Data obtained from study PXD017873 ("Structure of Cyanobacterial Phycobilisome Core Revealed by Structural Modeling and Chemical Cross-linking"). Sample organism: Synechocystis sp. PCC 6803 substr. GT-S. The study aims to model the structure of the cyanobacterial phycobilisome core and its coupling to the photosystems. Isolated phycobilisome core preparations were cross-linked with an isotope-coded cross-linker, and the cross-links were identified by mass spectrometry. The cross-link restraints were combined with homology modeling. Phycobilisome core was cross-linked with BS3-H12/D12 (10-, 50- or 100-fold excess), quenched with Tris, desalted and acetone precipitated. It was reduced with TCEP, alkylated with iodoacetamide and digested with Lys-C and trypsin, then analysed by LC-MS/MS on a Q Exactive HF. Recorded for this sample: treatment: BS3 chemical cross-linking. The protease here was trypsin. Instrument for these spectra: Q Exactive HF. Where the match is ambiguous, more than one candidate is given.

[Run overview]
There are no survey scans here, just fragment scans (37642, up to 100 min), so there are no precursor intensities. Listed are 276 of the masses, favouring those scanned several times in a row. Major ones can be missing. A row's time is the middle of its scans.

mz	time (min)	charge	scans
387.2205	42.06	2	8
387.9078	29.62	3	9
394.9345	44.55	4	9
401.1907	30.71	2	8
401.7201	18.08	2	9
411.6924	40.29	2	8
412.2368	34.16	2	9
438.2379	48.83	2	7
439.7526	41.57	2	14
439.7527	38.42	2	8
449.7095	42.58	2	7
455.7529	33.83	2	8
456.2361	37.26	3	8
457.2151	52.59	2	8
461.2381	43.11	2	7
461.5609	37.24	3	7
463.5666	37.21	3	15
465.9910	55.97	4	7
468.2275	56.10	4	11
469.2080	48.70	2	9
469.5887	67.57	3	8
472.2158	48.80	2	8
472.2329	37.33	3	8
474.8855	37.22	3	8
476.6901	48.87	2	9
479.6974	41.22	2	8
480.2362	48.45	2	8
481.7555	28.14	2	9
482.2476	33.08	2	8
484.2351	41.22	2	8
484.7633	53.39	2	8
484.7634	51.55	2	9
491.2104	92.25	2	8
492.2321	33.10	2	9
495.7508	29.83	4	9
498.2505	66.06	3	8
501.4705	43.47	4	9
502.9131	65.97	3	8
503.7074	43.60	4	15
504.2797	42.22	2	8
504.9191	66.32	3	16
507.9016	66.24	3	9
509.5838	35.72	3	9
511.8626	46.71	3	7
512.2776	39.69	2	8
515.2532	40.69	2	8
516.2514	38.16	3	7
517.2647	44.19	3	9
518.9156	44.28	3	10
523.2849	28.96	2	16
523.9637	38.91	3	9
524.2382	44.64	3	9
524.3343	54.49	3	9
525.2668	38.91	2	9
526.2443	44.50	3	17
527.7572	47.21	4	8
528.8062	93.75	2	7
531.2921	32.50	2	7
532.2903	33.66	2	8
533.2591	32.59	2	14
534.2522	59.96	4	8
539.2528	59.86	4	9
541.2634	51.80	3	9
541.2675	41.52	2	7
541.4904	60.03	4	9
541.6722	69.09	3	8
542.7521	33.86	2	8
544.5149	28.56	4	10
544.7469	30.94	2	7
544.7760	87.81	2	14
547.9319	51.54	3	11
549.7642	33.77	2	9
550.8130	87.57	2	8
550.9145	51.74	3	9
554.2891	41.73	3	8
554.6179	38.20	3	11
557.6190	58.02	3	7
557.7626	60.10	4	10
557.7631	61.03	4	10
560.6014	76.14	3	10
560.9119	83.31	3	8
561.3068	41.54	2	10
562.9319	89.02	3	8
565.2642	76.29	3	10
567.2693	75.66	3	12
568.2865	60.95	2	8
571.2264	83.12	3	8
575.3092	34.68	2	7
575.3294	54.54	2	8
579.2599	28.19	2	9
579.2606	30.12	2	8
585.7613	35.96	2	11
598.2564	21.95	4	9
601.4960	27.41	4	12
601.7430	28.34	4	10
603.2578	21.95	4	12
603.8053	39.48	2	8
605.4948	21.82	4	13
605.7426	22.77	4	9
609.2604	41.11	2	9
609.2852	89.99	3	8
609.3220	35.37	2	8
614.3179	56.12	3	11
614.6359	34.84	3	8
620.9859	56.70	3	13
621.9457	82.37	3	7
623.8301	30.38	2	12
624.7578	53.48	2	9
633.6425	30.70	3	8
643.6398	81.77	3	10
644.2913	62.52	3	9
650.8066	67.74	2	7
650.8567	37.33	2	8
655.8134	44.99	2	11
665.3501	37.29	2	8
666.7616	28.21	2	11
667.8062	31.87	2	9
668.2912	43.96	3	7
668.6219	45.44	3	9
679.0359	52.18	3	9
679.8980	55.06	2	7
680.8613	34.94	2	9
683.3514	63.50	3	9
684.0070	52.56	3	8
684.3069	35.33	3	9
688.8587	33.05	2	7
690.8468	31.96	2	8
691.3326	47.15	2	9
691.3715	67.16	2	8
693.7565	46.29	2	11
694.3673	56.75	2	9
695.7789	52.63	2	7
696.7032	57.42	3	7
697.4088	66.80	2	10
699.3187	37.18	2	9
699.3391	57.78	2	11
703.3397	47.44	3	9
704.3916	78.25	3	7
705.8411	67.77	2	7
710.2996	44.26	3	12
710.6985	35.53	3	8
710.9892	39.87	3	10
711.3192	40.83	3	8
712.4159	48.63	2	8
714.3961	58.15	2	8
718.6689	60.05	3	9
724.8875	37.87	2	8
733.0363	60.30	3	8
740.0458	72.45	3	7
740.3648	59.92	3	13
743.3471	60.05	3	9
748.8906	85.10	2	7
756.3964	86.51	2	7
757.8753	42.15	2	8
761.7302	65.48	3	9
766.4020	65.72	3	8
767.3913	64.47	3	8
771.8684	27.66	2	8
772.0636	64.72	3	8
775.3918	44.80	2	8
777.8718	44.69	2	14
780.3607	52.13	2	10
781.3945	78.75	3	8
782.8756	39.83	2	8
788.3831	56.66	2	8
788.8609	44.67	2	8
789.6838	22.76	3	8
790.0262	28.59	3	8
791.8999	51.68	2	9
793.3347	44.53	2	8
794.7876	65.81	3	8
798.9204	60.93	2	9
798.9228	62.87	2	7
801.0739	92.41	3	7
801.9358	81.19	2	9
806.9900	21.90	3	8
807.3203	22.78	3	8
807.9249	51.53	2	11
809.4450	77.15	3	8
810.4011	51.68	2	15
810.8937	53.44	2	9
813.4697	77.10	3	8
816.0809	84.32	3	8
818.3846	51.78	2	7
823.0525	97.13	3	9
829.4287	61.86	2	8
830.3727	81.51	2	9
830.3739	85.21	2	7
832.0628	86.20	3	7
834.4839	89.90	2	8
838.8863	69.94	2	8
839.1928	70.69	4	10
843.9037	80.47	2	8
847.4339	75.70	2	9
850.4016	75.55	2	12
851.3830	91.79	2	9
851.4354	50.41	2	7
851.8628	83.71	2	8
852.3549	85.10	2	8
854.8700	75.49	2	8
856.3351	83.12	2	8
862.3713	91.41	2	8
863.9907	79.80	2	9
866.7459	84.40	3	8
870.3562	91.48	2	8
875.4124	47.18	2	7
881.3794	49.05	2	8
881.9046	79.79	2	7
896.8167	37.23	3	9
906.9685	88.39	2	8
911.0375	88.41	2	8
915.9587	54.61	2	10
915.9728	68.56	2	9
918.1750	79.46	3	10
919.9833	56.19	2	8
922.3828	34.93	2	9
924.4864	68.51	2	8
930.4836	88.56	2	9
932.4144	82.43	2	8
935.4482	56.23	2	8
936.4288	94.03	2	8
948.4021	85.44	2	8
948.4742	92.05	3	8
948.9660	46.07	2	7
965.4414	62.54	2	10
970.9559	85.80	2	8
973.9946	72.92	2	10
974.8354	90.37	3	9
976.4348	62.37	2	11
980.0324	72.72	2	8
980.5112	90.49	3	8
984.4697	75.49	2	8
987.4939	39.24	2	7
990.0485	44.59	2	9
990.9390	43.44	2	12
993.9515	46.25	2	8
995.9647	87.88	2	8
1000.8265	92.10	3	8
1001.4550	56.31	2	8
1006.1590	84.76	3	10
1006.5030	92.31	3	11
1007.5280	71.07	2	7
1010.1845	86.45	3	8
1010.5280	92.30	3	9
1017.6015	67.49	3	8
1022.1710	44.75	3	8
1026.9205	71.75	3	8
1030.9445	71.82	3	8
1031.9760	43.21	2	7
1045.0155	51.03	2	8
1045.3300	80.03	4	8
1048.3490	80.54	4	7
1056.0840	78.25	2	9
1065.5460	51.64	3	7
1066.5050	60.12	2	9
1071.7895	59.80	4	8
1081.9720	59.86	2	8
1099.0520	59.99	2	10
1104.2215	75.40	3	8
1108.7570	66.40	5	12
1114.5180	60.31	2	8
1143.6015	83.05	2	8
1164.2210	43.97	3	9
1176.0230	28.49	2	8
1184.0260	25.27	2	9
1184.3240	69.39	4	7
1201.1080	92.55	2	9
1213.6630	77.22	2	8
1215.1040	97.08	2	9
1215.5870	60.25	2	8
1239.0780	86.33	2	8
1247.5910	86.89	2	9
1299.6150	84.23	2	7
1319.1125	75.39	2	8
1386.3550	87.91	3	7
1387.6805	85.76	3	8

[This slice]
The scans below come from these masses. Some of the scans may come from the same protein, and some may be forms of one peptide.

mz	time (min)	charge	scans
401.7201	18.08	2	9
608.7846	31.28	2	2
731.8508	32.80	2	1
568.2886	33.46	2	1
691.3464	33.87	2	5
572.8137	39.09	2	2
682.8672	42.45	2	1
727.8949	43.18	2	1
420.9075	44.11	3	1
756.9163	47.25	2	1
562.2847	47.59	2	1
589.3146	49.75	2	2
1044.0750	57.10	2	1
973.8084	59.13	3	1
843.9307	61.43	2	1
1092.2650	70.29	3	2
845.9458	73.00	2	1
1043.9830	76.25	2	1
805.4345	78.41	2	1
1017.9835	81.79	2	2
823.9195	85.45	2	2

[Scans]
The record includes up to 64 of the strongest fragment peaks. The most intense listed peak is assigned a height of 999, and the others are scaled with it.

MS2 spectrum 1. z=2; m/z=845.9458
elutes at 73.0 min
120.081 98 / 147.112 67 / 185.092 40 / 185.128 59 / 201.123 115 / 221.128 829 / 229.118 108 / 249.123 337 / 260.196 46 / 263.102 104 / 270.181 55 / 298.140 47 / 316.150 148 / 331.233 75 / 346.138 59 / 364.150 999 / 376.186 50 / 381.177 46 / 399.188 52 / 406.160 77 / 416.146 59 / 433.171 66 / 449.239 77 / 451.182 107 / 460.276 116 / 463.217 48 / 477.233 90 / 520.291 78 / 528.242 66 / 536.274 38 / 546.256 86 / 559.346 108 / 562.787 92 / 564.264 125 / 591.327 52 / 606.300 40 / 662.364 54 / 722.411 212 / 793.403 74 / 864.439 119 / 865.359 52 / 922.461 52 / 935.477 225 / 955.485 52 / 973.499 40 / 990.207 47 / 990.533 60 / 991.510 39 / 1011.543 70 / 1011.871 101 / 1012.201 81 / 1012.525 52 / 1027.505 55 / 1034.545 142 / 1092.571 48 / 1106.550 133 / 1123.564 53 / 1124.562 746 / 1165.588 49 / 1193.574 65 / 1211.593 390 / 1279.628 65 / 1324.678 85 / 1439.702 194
Ion assignments: 520.291: y4; 591.327: y5; 662.364: y6; 793.403: y7; 864.439: y8; 935.477: y9; 1034.545: y10; 1165.588: y11; 1279.628: y12; 185.128: b2; 120.081: immonium F
Proposed sequence: ALVQNMVAAMAAPTFR (very likely, 90%)

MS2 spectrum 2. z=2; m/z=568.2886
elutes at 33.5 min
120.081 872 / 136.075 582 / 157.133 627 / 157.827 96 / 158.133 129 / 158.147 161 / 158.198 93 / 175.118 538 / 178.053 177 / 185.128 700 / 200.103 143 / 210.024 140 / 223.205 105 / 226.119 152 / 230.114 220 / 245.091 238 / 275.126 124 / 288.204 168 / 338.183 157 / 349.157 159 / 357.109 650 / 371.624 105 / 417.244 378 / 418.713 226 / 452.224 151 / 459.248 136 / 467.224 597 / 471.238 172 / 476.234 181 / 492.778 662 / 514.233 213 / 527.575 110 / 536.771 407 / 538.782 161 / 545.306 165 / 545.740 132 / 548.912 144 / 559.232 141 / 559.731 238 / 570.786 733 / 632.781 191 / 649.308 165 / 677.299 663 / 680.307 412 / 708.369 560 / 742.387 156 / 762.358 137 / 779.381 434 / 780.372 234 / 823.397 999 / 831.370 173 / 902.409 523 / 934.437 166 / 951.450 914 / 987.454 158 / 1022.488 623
Ion assignments: 175.118: y1; 288.204: y2; 417.244: y3; 545.306: y4; 708.369: y5; 823.397: y6; 951.450: y7; 476.234: y7(2+); 1022.488: y8; 185.128: b2; 934.437: y7-17; 467.224: y7-18(2+); 157.133: a2; 200.103: int(AQ); 136.075: immonium Y
Proposed sequence: IAQDYQELR (near certain, 99%)

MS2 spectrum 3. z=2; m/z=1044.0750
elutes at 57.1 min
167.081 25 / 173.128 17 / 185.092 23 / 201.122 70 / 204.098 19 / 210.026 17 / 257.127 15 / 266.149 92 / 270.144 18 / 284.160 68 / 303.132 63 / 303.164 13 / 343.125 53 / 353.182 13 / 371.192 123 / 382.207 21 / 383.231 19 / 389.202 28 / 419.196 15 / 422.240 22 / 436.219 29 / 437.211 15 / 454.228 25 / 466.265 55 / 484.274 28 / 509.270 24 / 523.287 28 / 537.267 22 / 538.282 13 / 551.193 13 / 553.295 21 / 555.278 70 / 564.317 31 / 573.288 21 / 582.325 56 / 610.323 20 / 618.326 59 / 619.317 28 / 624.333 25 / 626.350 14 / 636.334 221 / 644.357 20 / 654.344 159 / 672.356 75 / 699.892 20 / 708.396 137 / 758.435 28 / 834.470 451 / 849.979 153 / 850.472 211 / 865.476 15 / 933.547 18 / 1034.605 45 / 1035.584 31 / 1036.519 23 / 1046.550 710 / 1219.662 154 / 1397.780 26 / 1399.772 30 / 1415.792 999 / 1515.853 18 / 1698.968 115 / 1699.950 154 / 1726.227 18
Ion assignments: 422.240: y3; 523.287: y4; 624.333: y5; 834.470: y7; 933.547: y8; 1034.605: y9; 1219.662: y11; 1415.792: y13; 708.396: y13(2+); 1698.968: y16; 849.979: y16(2+); 201.122: b2; 389.202: b4; 573.288: b6; 672.356: b7; 1397.780: y13-18; 699.892: y13-17(2+); 270.144: b3-18; 371.192: b4-18; 555.278: b6-18; 654.344: b7-18; 850.472: b9-18; 1036.519: b11-17; 173.128: a2; 644.357: a7; 167.081: int(PS-18); 185.092: int(PS); 266.149: int(PSV-18); 284.160: int(PSV); 382.207: int(PVGQ); 383.231: int(SVPV); 582.325: int(PVGQTV)
Proposed sequence: VTSTPSVPVGQTVPLTTFQK (near certain, 99%)

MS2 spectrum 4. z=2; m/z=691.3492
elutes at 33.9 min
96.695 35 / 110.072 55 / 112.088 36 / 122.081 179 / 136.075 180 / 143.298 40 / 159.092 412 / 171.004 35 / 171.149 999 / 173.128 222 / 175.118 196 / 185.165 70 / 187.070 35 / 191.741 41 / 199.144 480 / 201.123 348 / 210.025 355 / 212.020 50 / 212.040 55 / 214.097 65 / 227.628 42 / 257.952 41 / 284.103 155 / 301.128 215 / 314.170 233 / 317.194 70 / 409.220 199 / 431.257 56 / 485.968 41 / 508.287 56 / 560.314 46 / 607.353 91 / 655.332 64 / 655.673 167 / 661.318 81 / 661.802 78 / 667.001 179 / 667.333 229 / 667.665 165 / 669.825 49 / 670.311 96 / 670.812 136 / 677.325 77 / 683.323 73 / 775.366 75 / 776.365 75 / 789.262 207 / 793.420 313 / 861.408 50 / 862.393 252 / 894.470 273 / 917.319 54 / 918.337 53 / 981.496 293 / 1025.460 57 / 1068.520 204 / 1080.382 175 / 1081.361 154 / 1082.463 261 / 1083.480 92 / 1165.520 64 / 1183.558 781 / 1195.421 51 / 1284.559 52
Ion assignments: 175.118: y1; 409.220: y3; 508.287: y4; 607.353: y5; 793.420: y7; 894.470: y8; 981.496: y9; 1068.520: y10; 1183.558: y11; 199.144: b2; 314.170: b3; 171.149: a2; 187.070: int(GE); 112.088: immonium R-17; 136.075: immonium Y
Proposed sequence: VVDSSTGEVVYAR (near certain, 99%)

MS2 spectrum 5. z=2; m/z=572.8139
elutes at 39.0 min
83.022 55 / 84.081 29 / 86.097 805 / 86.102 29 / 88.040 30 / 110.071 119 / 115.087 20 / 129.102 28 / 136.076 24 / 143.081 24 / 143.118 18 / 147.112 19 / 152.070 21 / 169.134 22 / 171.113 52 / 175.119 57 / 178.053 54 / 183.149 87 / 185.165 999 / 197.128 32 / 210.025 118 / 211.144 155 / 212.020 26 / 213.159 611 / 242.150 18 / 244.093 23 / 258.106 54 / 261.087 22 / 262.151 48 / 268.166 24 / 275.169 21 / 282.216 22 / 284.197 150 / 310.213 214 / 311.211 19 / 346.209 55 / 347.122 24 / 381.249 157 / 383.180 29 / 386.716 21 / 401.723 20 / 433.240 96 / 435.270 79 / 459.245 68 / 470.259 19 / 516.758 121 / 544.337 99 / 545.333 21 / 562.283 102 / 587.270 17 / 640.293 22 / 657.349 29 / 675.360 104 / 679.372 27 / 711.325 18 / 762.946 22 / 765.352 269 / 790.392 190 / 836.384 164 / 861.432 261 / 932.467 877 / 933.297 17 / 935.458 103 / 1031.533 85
Ion assignments: 147.112: y1; 275.169: y3; 346.209: y4; 433.240: y5; 562.283: y6; 675.360: y7; 790.392: y8; 861.432: y9; 932.467: y10; 1031.533: y11; 213.159: b2; 284.197: b3; 470.259: b5; 129.102: y1-18; 657.349: y7-18; 185.165: a2; 115.087: int(AA-28); 143.081: int(AA); 143.118: int(VA-28); 171.113: int(VA); 242.150: int(VAA); 258.106: int(AAD); 84.081: immonium K-17; 86.097: immonium L/I; 88.040: immonium D
Proposed sequence: IVAADIESAAGK (near certain, 99%)

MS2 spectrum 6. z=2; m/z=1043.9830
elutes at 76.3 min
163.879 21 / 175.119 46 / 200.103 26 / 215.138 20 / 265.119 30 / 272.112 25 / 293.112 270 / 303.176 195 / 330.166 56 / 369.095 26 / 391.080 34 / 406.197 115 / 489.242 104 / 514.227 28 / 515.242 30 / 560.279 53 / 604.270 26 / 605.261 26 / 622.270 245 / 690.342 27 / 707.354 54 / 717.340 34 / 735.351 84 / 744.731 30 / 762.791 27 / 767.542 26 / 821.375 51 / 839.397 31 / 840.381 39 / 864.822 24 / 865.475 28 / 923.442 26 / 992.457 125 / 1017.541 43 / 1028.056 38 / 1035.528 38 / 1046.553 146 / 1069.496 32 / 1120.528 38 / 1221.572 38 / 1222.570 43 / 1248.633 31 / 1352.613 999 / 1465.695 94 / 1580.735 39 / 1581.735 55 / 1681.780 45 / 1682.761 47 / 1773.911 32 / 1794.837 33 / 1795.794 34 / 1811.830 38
Ion assignments: 175.119: y1; 839.397: y7; 1069.496: y9; 1352.613: y12; 1465.695: y13; 1580.735: y14; 1681.780: y15; 1794.837: y16; 293.112: b2; 406.197: b3; 622.270: b5; 735.351: b6; 821.375: y7-18; 717.340: b6-18; 265.119: a2; 707.354: a6; 215.138: int(IT); 330.166: int(ITD); 1581.735: y14+i
Proposed sequence: YEITDIPADMVDDVATYR (very likely, 90%)

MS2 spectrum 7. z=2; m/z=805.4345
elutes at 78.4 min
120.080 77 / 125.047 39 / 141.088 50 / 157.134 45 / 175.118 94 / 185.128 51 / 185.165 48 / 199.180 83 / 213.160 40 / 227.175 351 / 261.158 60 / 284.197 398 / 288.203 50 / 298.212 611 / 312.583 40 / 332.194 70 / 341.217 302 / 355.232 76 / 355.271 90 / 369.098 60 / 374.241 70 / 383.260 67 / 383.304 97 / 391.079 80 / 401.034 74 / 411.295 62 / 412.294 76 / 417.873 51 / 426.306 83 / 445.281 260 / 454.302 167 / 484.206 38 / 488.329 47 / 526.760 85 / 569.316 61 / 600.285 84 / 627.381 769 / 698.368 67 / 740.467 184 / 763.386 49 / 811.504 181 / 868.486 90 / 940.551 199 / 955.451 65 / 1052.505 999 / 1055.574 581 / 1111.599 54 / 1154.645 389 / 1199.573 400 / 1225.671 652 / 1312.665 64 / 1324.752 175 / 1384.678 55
Ion assignments: 569.316: y4; 955.451: y8; 1052.505: y9; 526.760: y9(2+); 1199.573: y10; 600.285: y10(2+); 1312.665: y11; 227.175: b2; 298.212: b3; 411.295: b4; 199.180: a2; 383.304: a4; 332.194: int(AIF); 445.281: int(LAIF); 484.206: int(PGEAE); 120.080: immonium F
Proposed sequence: LLAIFPGEAEFFQK (very likely, 90%)
Likely also present: LGIVAVDEAIPLELR, charge 2, m/z 804.47; its peaks: 175.118: y1; 284.197: b3; 288.203: y2; 454.302: b5; 627.381: y5; 740.467: y6; 811.504: y7; 940.551: y8; 1055.574: y9; 1154.645: y10; 1225.671: y11; 1324.752: y12

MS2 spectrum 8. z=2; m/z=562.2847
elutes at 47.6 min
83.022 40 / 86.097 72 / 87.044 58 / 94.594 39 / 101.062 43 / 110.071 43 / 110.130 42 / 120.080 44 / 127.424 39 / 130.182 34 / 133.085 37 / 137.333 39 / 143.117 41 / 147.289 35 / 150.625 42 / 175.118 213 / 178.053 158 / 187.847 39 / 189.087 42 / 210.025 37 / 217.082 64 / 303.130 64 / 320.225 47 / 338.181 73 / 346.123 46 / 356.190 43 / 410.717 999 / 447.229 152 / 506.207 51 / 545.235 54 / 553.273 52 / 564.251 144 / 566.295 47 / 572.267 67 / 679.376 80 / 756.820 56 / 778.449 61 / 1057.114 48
Ion assignments: 175.118: y1; 338.181: y2; 566.295: y4; 679.376: y5; 778.449: y6; 217.082: b2; 346.123: b3; 189.087: a2; 553.273: prec-18(2+); 86.097: immonium L/I
Proposed sequence: SEEVLLDYR (near certain, 99%)

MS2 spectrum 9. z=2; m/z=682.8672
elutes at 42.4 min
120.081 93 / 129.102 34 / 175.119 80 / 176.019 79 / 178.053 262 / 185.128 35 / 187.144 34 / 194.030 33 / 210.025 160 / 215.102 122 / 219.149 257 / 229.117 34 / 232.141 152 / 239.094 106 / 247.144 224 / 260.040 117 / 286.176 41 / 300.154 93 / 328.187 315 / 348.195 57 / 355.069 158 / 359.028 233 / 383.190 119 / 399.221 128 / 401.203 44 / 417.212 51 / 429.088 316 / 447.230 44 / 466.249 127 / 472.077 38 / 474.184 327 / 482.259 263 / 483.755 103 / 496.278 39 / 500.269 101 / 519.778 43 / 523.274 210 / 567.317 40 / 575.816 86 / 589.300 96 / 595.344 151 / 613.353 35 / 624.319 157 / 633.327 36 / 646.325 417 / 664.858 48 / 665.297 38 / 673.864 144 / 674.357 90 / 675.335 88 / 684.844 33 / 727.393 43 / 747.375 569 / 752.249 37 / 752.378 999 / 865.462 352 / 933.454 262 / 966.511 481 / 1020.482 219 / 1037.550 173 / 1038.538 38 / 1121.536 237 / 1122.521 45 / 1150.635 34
Ion assignments: 175.119: y1; 232.141: y2; 466.249: y4; 523.274: y5; 624.319: y6; 752.378: y8; 865.462: y9; 966.511: y10; 483.755: y10(2+); 1037.550: y11; 1150.635: y12; 575.816: y12(2+); 633.327: y13(2+); 215.102: b2; 328.187: b3; 399.221: b4; 500.269: b5; 613.353: b6; 567.317: y12-17(2+); 482.259: b5-18; 595.344: b6-18; 673.864: prec-18(2+); 674.357: prec-17(2+); 185.128: int(LA); 229.117: int(DL); 286.176: int(LAT); 300.154: int(DLA); 401.203: int(DLAT)
Proposed sequence: VDLATIAGTGPHGR (near certain, 99%)

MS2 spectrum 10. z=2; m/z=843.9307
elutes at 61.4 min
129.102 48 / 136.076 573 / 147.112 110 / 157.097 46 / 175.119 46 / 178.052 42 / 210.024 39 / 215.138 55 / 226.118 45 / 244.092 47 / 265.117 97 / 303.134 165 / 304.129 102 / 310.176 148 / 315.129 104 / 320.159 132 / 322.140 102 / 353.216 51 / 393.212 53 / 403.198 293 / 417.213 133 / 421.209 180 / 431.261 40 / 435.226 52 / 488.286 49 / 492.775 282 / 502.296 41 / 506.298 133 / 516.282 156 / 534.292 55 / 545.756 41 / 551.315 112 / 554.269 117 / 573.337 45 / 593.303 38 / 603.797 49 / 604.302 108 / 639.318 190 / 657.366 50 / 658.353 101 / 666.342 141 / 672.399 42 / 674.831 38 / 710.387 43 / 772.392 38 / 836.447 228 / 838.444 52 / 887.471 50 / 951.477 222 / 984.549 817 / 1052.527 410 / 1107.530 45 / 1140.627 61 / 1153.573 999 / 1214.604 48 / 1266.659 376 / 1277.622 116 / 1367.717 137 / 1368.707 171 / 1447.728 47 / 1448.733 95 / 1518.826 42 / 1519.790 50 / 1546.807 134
Ion assignments: 147.112: y1; 310.176: y2; 551.315: y4; 666.342: y5; 836.447: y7; 951.477: y8; 1052.527: y9; 1153.573: y10; 1266.659: y11; 1367.717: y12; 157.097: b2; 320.159: b3; 421.209: b4; 534.292: b5; 403.198: b4-18; 516.282: b5-18; 129.102: a2; 393.212: a4; 506.298: a5; 215.138: int(TI); 244.092: int(DQ); 265.117: int(YT); 304.129: int(GYT-18); 322.140: int(GYT); 435.226: int(GYTI); 136.076: immonium Y
Proposed sequence: VGYTITTDGLDQLYK (near certain, 99%)
Likely also present: C(cam)LNGLRETYVALGVPGASVAAGVQK, charge 3, m/z 844.12; its peaks: 431.261: y4; 502.296: y5; 573.337: y6; 672.399: y7; 984.549: y11; 1107.530: b9; 1277.622: b11; 1447.728: b13; 1546.807: b14

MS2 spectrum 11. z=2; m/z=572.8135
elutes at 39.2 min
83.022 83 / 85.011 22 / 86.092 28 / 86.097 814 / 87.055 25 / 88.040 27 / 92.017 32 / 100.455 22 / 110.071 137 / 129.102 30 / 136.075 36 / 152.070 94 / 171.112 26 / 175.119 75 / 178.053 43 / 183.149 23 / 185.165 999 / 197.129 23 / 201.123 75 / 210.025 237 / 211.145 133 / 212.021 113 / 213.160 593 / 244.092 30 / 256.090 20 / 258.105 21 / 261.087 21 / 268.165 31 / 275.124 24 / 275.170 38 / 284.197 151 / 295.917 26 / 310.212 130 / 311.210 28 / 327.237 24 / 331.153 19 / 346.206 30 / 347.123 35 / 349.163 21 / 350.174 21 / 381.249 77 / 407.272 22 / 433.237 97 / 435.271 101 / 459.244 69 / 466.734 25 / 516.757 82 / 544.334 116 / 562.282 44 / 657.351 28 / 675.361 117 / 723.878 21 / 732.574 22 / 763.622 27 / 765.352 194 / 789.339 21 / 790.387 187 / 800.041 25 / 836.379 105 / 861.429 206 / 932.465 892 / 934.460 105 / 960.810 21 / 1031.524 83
Same precursor as scan 5 and at about the same time. Recurring here: that scan's y4, y5, y6, y7, y8, y9, y10 and y11.
Ion assignments: 275.170: y3; 346.206: y4; 433.237: y5; 562.282: y6; 675.361: y7; 790.387: y8; 861.429: y9; 932.465: y10; 466.734: y10(2+); 1031.524: y11; 213.160: b2; 284.197: b3; 129.102: y1-18; 657.351: y7-18; 185.165: a2; 171.112: int(VA); 258.105: int(AAD); 86.097: immonium L/I; 88.040: immonium D
Proposed sequence: IVAADIESAAGK (near certain, 99%)

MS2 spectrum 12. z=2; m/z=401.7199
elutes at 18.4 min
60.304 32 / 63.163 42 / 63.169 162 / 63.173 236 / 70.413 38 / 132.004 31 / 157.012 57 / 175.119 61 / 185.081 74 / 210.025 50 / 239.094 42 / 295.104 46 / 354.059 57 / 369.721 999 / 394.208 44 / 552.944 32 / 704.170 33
Ion assignments: no ion series assigned
Proposed sequence: unidentified

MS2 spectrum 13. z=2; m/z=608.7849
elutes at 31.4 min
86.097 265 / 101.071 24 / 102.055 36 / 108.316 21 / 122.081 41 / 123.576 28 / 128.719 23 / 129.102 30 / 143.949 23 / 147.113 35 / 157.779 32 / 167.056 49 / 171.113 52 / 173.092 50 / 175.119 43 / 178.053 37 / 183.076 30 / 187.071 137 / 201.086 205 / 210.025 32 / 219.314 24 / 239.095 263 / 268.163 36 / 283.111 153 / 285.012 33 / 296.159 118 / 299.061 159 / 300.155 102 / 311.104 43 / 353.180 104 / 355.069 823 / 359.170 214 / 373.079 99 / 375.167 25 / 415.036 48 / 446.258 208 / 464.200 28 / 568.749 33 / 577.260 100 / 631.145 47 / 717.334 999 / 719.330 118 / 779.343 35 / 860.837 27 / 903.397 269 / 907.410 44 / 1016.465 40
Ion assignments: 175.119: y1; 717.334: y6; 359.170: y6(2+); 903.397: y8; 201.086: b2; 183.076: b2-18; 296.159: b3-18; 353.180: b4-18; 102.055: a1; 173.092: a2; 171.113: int(LG); 187.071: int(GE); 300.155: int(LGE); 86.097: immonium L/I
Proposed sequence: EALGEPGVC(cam)ER (near certain, 99%)

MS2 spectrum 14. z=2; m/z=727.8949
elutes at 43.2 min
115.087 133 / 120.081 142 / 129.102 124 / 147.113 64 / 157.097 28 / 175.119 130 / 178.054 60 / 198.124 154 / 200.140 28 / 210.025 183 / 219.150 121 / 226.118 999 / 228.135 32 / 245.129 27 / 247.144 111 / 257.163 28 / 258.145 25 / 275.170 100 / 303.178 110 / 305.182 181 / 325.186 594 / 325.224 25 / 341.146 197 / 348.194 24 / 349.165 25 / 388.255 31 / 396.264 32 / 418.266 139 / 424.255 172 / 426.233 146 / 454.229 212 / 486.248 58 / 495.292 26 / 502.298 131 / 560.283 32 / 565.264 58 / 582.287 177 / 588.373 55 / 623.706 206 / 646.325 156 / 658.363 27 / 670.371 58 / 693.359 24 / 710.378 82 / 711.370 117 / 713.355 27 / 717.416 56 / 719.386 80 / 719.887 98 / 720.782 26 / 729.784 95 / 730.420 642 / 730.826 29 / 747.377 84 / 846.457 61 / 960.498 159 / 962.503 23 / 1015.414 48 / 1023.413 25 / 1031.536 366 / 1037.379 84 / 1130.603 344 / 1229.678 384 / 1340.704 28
Ion assignments: 147.113: y1; 305.182: y3; 418.266: y4; 588.373: y6; 717.416: y7; 846.457: y8; 960.498: y9; 1031.536: y10; 1130.603: y11; 1229.678: y12; 226.118: b2; 325.186: b3; 424.255: b4; 495.292: b5; 129.102: y1-18; 1340.704: y13-17; 670.371: y13-18(2+); 198.124: a2; 719.386: prec-17(2+); 200.140: int(QV-28); 228.135: int(QV); 719.887: prec-17(2+)+i
Proposed sequence: PQVVANEEGLIGTK (near certain, 99%)

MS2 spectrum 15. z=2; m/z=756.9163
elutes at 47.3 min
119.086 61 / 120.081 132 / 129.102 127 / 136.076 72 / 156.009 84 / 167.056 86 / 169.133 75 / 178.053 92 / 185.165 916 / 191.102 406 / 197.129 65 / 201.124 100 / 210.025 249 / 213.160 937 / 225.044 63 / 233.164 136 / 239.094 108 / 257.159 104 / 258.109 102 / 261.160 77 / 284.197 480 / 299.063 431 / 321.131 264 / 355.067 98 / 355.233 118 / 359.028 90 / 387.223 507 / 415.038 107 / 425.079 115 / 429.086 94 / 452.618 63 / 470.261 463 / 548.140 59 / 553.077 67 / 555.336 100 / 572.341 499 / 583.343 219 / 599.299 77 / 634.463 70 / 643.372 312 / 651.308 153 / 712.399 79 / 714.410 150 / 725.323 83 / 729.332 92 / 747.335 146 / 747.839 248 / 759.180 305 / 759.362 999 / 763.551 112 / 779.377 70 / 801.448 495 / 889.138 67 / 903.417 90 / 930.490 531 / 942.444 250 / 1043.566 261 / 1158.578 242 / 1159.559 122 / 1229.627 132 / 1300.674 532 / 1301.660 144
Against scan 5, the neutral mass is about 368.20 Da heavier. The peaks in common include scan 5's b2, b3 and b5. Moved by the same mass: scan 5's y3 to 643.372 (y7 here), y4 to 714.410 (y8 here), y5 to 801.448 (y9 here), y6 to 930.490 (y10 here), y7 to 1043.566 (y11 here).
Ion assignments: 191.102: y2; 387.223: y4; 572.341: y6; 643.372: y7; 714.410: y8; 801.448: y9; 930.490: y10; 1043.566: y11; 1229.627: y13; 1300.674: y14; 213.160: b2; 284.197: b3; 355.233: b4; 470.261: b5; 583.343: b6; 185.165: a2; 169.133: int(PV-28); 197.129: int(PV); 201.124: int(VT); 257.159: int(AGK); 258.109: int(AAD)
Proposed sequence: IVAADIESAAGKPVTA (near certain, 99%)

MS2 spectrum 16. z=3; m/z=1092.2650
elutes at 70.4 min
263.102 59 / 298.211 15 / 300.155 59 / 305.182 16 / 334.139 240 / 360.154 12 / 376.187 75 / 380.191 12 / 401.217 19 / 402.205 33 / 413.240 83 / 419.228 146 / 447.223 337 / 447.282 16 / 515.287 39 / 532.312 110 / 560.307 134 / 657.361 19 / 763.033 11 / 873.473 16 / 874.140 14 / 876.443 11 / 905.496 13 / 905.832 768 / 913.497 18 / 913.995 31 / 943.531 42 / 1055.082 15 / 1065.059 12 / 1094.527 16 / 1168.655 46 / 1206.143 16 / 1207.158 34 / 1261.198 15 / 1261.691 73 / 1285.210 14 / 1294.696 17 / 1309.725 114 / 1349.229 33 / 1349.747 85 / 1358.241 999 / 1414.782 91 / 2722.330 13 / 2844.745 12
Ion assignments: 305.182: y3; 913.497: y18(2+); 1055.082: y21(2+); 1168.655: y24(2+); 1261.198: y26(2+); 1309.725: y27(2+); 1358.241: y28(2+); 1414.782: y29(2+); 263.102: b2; 334.139: b3; 447.223: b4; 560.307: b5; 657.361: b6; 1349.229: y28-18(2+); 1261.691: b13-18; 419.228: a4; 532.312: a5; 298.211: int(AIL); 300.155: int(DAI); 380.191: int(PPGQ); 413.240: int(DAIL); 913.995: y18(2+)+i
Proposed sequence: FDAILPPGQGGILAVGASRPQVVANEEGLIGTK (very likely, 90%)

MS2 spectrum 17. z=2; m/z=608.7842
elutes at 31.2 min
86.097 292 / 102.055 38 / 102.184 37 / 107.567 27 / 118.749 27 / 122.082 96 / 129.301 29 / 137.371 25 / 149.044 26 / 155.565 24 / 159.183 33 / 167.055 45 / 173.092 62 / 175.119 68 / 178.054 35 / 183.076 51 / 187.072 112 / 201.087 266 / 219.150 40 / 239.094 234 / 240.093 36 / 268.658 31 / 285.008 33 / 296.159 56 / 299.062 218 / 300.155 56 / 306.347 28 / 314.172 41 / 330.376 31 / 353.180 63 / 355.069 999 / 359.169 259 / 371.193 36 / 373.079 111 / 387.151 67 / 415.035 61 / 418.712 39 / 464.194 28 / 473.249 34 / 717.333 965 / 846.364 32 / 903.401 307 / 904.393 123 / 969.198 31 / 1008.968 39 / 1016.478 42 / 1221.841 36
Same precursor as scan 13 and at about the same time. Shared peaks include scan 13's b2, y1, y6, y6(2+) and y8.
Ion assignments: 175.119: y1; 464.194: y3; 717.333: y6; 359.169: y6(2+); 846.364: y7; 903.401: y8; 1016.478: y9; 201.087: b2; 314.172: b3; 371.193: b4; 183.076: b2-18; 296.159: b3-18; 353.180: b4-18; 102.055: a1; 173.092: a2; 187.072: int(GE); 300.155: int(LGE); 86.097: immonium L/I
Proposed sequence: EALGEPGVC(cam)ER (near certain, 99%)

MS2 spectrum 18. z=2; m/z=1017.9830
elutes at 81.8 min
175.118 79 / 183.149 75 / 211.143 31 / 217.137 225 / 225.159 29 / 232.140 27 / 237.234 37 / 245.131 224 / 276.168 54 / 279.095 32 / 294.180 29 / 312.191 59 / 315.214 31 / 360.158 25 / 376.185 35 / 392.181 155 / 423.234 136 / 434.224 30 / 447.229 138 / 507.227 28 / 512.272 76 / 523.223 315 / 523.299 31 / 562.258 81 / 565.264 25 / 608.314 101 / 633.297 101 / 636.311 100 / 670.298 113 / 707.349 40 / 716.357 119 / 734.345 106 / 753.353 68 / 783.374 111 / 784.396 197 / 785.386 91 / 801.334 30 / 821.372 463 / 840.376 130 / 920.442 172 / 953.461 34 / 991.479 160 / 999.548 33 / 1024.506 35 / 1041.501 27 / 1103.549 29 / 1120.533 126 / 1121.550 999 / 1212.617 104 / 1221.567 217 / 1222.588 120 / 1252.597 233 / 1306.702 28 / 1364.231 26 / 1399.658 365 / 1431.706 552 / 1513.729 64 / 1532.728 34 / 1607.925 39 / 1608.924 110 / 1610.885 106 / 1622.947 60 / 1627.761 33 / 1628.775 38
Ion assignments: 434.224: y4; 565.264: y5; 840.376: y8; 953.461: y9; 1024.506: y10; 1121.550: y11; 1252.597: y12; 1399.658: y13; 1627.761: y15; 245.131: b2; 523.223: b4; 636.311: b5; 783.374: b6; 1103.549: y11-18; 217.137: a2; 608.314: a5; 376.185: int(DIF); 392.181: int(IYD); 507.227: int(DIFM); 1628.775: y15+i
Proposed sequence: MIYDIFMPALSSTMTEGK (near certain, 99%)

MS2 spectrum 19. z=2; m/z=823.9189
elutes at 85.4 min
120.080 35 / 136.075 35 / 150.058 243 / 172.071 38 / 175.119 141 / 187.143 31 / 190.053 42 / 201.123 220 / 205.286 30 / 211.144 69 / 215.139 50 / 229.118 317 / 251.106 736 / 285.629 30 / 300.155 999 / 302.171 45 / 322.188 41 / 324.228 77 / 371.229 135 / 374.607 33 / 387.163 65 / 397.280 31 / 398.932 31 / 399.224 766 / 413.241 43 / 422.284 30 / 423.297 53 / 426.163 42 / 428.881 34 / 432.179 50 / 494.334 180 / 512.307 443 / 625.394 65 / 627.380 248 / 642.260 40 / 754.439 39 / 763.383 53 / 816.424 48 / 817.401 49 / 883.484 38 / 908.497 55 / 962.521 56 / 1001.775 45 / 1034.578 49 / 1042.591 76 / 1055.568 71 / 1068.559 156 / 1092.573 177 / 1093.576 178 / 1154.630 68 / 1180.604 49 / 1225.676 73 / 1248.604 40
Ion assignments: 150.058: y1; 251.106: y2; 1248.604: y11; 229.118: b2; 300.155: b3; 399.224: b4; 512.307: b5; 625.394: b6; 754.439: b7; 883.484: b8; 1068.559: b10; 201.123: a2; 371.229: a4; 187.143: int(LT-28); 215.139: int(LT); 302.171: int(SLT); 397.280: int(LAVI)
Proposed sequence: DLAVIIEENAQSLTM (near certain, 99%)

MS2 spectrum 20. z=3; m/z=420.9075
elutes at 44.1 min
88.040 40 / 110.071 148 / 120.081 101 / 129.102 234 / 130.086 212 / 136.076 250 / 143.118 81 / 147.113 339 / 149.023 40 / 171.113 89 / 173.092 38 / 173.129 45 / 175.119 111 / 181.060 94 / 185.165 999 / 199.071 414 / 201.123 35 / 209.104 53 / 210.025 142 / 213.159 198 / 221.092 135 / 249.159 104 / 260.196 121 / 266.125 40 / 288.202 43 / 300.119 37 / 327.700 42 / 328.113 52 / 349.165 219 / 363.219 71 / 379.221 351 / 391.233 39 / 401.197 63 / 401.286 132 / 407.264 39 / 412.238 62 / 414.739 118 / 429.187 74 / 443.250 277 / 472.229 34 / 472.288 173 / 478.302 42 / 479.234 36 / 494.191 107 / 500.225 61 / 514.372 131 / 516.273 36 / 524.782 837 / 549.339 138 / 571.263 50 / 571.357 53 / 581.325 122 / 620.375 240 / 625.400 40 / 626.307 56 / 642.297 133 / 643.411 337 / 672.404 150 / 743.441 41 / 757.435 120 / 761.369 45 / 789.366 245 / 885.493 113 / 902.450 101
Ion assignments: 147.113: y1; 260.196: y2; 407.264: y3; 478.302: y4; 549.339: y5; 620.375: y6; 757.435: y7; 379.221: y7(2+); 414.739: y8(2+); 885.493: y9; 443.250: y9(2+); 524.782: y10(2+); 581.325: y11(2+); 213.159: b2; 129.102: y1-18; 130.086: y1-17; 516.273: y10-17(2+); 185.165: a2; 209.104: int(AH); 221.092: int(YG); 266.125: int(GAH); 429.187: int(YGAH); 110.071: immonium H; 120.081: immonium F; 136.076: immonium Y
Proposed sequence: VIYGAHAAAFLK (near certain, 99%)

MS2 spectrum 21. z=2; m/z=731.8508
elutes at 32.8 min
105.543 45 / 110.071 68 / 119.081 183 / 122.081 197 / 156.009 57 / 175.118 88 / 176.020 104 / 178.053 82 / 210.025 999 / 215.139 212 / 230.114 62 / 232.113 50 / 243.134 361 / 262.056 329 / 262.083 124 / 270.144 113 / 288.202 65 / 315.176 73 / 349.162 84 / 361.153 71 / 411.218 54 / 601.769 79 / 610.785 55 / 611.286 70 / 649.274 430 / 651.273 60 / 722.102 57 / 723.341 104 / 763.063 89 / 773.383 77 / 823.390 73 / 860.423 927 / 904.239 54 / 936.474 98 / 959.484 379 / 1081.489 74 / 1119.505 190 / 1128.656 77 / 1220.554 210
Ion assignments: 175.118: y1; 288.202: y2; 773.383: y6; 860.423: y7; 959.484: y8; 1119.505: y9; 1220.554: y10; 610.785: y10(2+); 243.134: b2; 601.769: y10-18(2+); 215.139: a2; 723.341: prec-17(2+); 262.083: int(TC(cam)); 361.153: int(TC(cam)V); 611.286: y10(2+)+i
Proposed sequence: LETC(cam)VSNNEQLR (near certain, 99%)

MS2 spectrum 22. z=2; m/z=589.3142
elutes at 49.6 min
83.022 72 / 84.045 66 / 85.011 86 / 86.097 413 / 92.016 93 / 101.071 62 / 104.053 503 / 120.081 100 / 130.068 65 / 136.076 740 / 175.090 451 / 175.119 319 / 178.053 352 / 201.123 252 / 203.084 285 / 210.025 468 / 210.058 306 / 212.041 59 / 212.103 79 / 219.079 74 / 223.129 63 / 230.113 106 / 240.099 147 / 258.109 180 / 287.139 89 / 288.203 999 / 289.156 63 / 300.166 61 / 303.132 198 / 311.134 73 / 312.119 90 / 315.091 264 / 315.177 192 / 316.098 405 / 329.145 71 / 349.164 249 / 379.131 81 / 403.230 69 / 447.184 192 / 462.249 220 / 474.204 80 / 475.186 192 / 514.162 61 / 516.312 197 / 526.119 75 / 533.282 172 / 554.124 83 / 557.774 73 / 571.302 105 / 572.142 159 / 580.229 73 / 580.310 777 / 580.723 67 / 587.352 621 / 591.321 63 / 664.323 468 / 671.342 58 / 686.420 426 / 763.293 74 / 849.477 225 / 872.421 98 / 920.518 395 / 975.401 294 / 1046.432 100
Ion assignments: 175.119: y1; 288.203: y2; 403.230: y3; 516.312: y4; 587.352: y5; 686.420: y6; 849.477: y7; 920.518: y8; 258.109: b2; 329.145: b3; 240.099: b2-18; 311.134: b3-18; 312.119: b3-17; 475.186: b4-17; 872.421: b8-18; 101.071: a1; 230.113: a2; 580.310: prec-18(2+); 84.045: immonium E-18; 86.097: immonium L/I; 136.076: immonium Y
Proposed sequence: QEAYVAIDLR (near certain, 99%)

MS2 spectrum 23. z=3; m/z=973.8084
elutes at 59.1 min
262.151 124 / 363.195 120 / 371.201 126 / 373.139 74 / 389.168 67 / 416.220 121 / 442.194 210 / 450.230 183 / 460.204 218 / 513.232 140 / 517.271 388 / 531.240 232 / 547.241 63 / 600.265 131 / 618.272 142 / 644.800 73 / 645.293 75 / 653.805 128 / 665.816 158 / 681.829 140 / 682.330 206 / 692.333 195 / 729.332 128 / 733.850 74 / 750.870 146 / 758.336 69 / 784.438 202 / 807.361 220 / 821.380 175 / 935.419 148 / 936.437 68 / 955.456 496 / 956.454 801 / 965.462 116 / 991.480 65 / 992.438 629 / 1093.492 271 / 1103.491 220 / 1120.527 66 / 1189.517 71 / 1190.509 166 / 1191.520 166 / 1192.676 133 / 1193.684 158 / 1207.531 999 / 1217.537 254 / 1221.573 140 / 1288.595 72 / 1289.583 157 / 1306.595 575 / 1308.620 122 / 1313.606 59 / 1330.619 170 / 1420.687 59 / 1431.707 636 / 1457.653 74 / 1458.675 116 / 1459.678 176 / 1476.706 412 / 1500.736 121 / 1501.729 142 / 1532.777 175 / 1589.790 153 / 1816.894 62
Ion assignments: 262.151: y2; 363.195: y3; 450.230: y4; 692.333: y6; 807.361: y7; 935.419: y8; 992.438: y9; 1093.492: y10; 547.241: y10(2+); 1207.531: y11; 1306.595: y12; 653.805: y12(2+); 1476.706: y14; 1589.790: y15; 1816.894: y17; 389.168: b4; 460.204: b5; 531.240: b6; 618.272: b7; 1103.491: b12; 1217.537: b13; 1330.619: b14; 1500.736: b16; 1189.517: y11-18; 1190.509: y11-17; 1288.595: y12-18; 1289.583: y12-17; 644.800: y12-18(2+); 645.293: y12-17(2+); 1459.678: y14-17; 442.194: b5-18; 513.232: b6-18; 600.265: b7-18; 758.336: b9-18; 1313.606: b14-17; 1191.520: y11-17+i; 1501.729: b16+i
Proposed sequence: ATDTAASSANNVNILGIVNTGQDNQSTSR (near certain, 99%)

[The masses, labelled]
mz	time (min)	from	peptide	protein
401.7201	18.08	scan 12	unassigned	-
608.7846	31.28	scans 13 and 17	EALGEPGVC(cam)ER	lpxB
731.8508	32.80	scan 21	LETC(cam)VSNNEQLR	acsF1
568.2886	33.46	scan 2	IAQDYQELR	lpxB
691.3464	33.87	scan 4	VVDSSTGEVVYAR	Sll1835 protein (P73111)
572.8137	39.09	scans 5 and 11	IVAADIESAAGK	odhB
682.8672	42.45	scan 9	VDLATIAGTGPHGR	odhB
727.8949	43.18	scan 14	PQVVANEEGLIGTK	odhB
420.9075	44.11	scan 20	VIYGAHAAAFLK	odhB
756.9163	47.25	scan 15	IVAADIESAAGKPVTA	odhB
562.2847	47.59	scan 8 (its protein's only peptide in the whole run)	SEEVLLDYR	kaiA (rests on one peptide)
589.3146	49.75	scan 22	QEAYVAIDLR	Sll1835 protein (P73111)
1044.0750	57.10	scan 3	VTSTPSVPVGQTVPLTTFQK	odhB
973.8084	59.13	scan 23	ATDTAASSANNVNILGIVNTGQDNQSTSR	Sll1835 protein (P73111)
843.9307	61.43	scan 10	VGYTITTDGLDQLYK	odhB
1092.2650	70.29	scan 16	FDAILPPGQGGILAVGASRPQVVANEEGLIGTK	odhB
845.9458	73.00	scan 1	ALVQNMVAAMAAPTFR	odhB
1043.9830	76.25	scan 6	YEITDIPADMVDDVATYR	fusA
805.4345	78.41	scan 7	LLAIFPGEAEFFQK	lpxB
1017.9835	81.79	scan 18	MIYDIFMPALSSTMTEGK	odhB
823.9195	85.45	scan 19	DLAVIIEENAQSLTM	odhB

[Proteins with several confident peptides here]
- Scans 1, 3, 5, 9, 10, 11, 14, 15, 16, 18, 19 and 20: 11 peptides of Dihydrolipoamide acetyltransferase component of pyruvate dehydrogenase complex (odhB, P74510). These scans cover residues 1-18, 153-182, 202-252, 362-394 and 407-433 of its 433 residues.
- Scans 2, 7, 13 and 17: 3 peptides of Lipid-A-disaccharide synthase (lpxB, Q57310). These scans cover residues 145-158 and 358-377 of its 394 residues.
- Scans 4, 22 and 23: 3 peptides of Sll1835 protein (sll1835, P73111). These scans cover residues 159-181 and 187-215 of its 265 residues.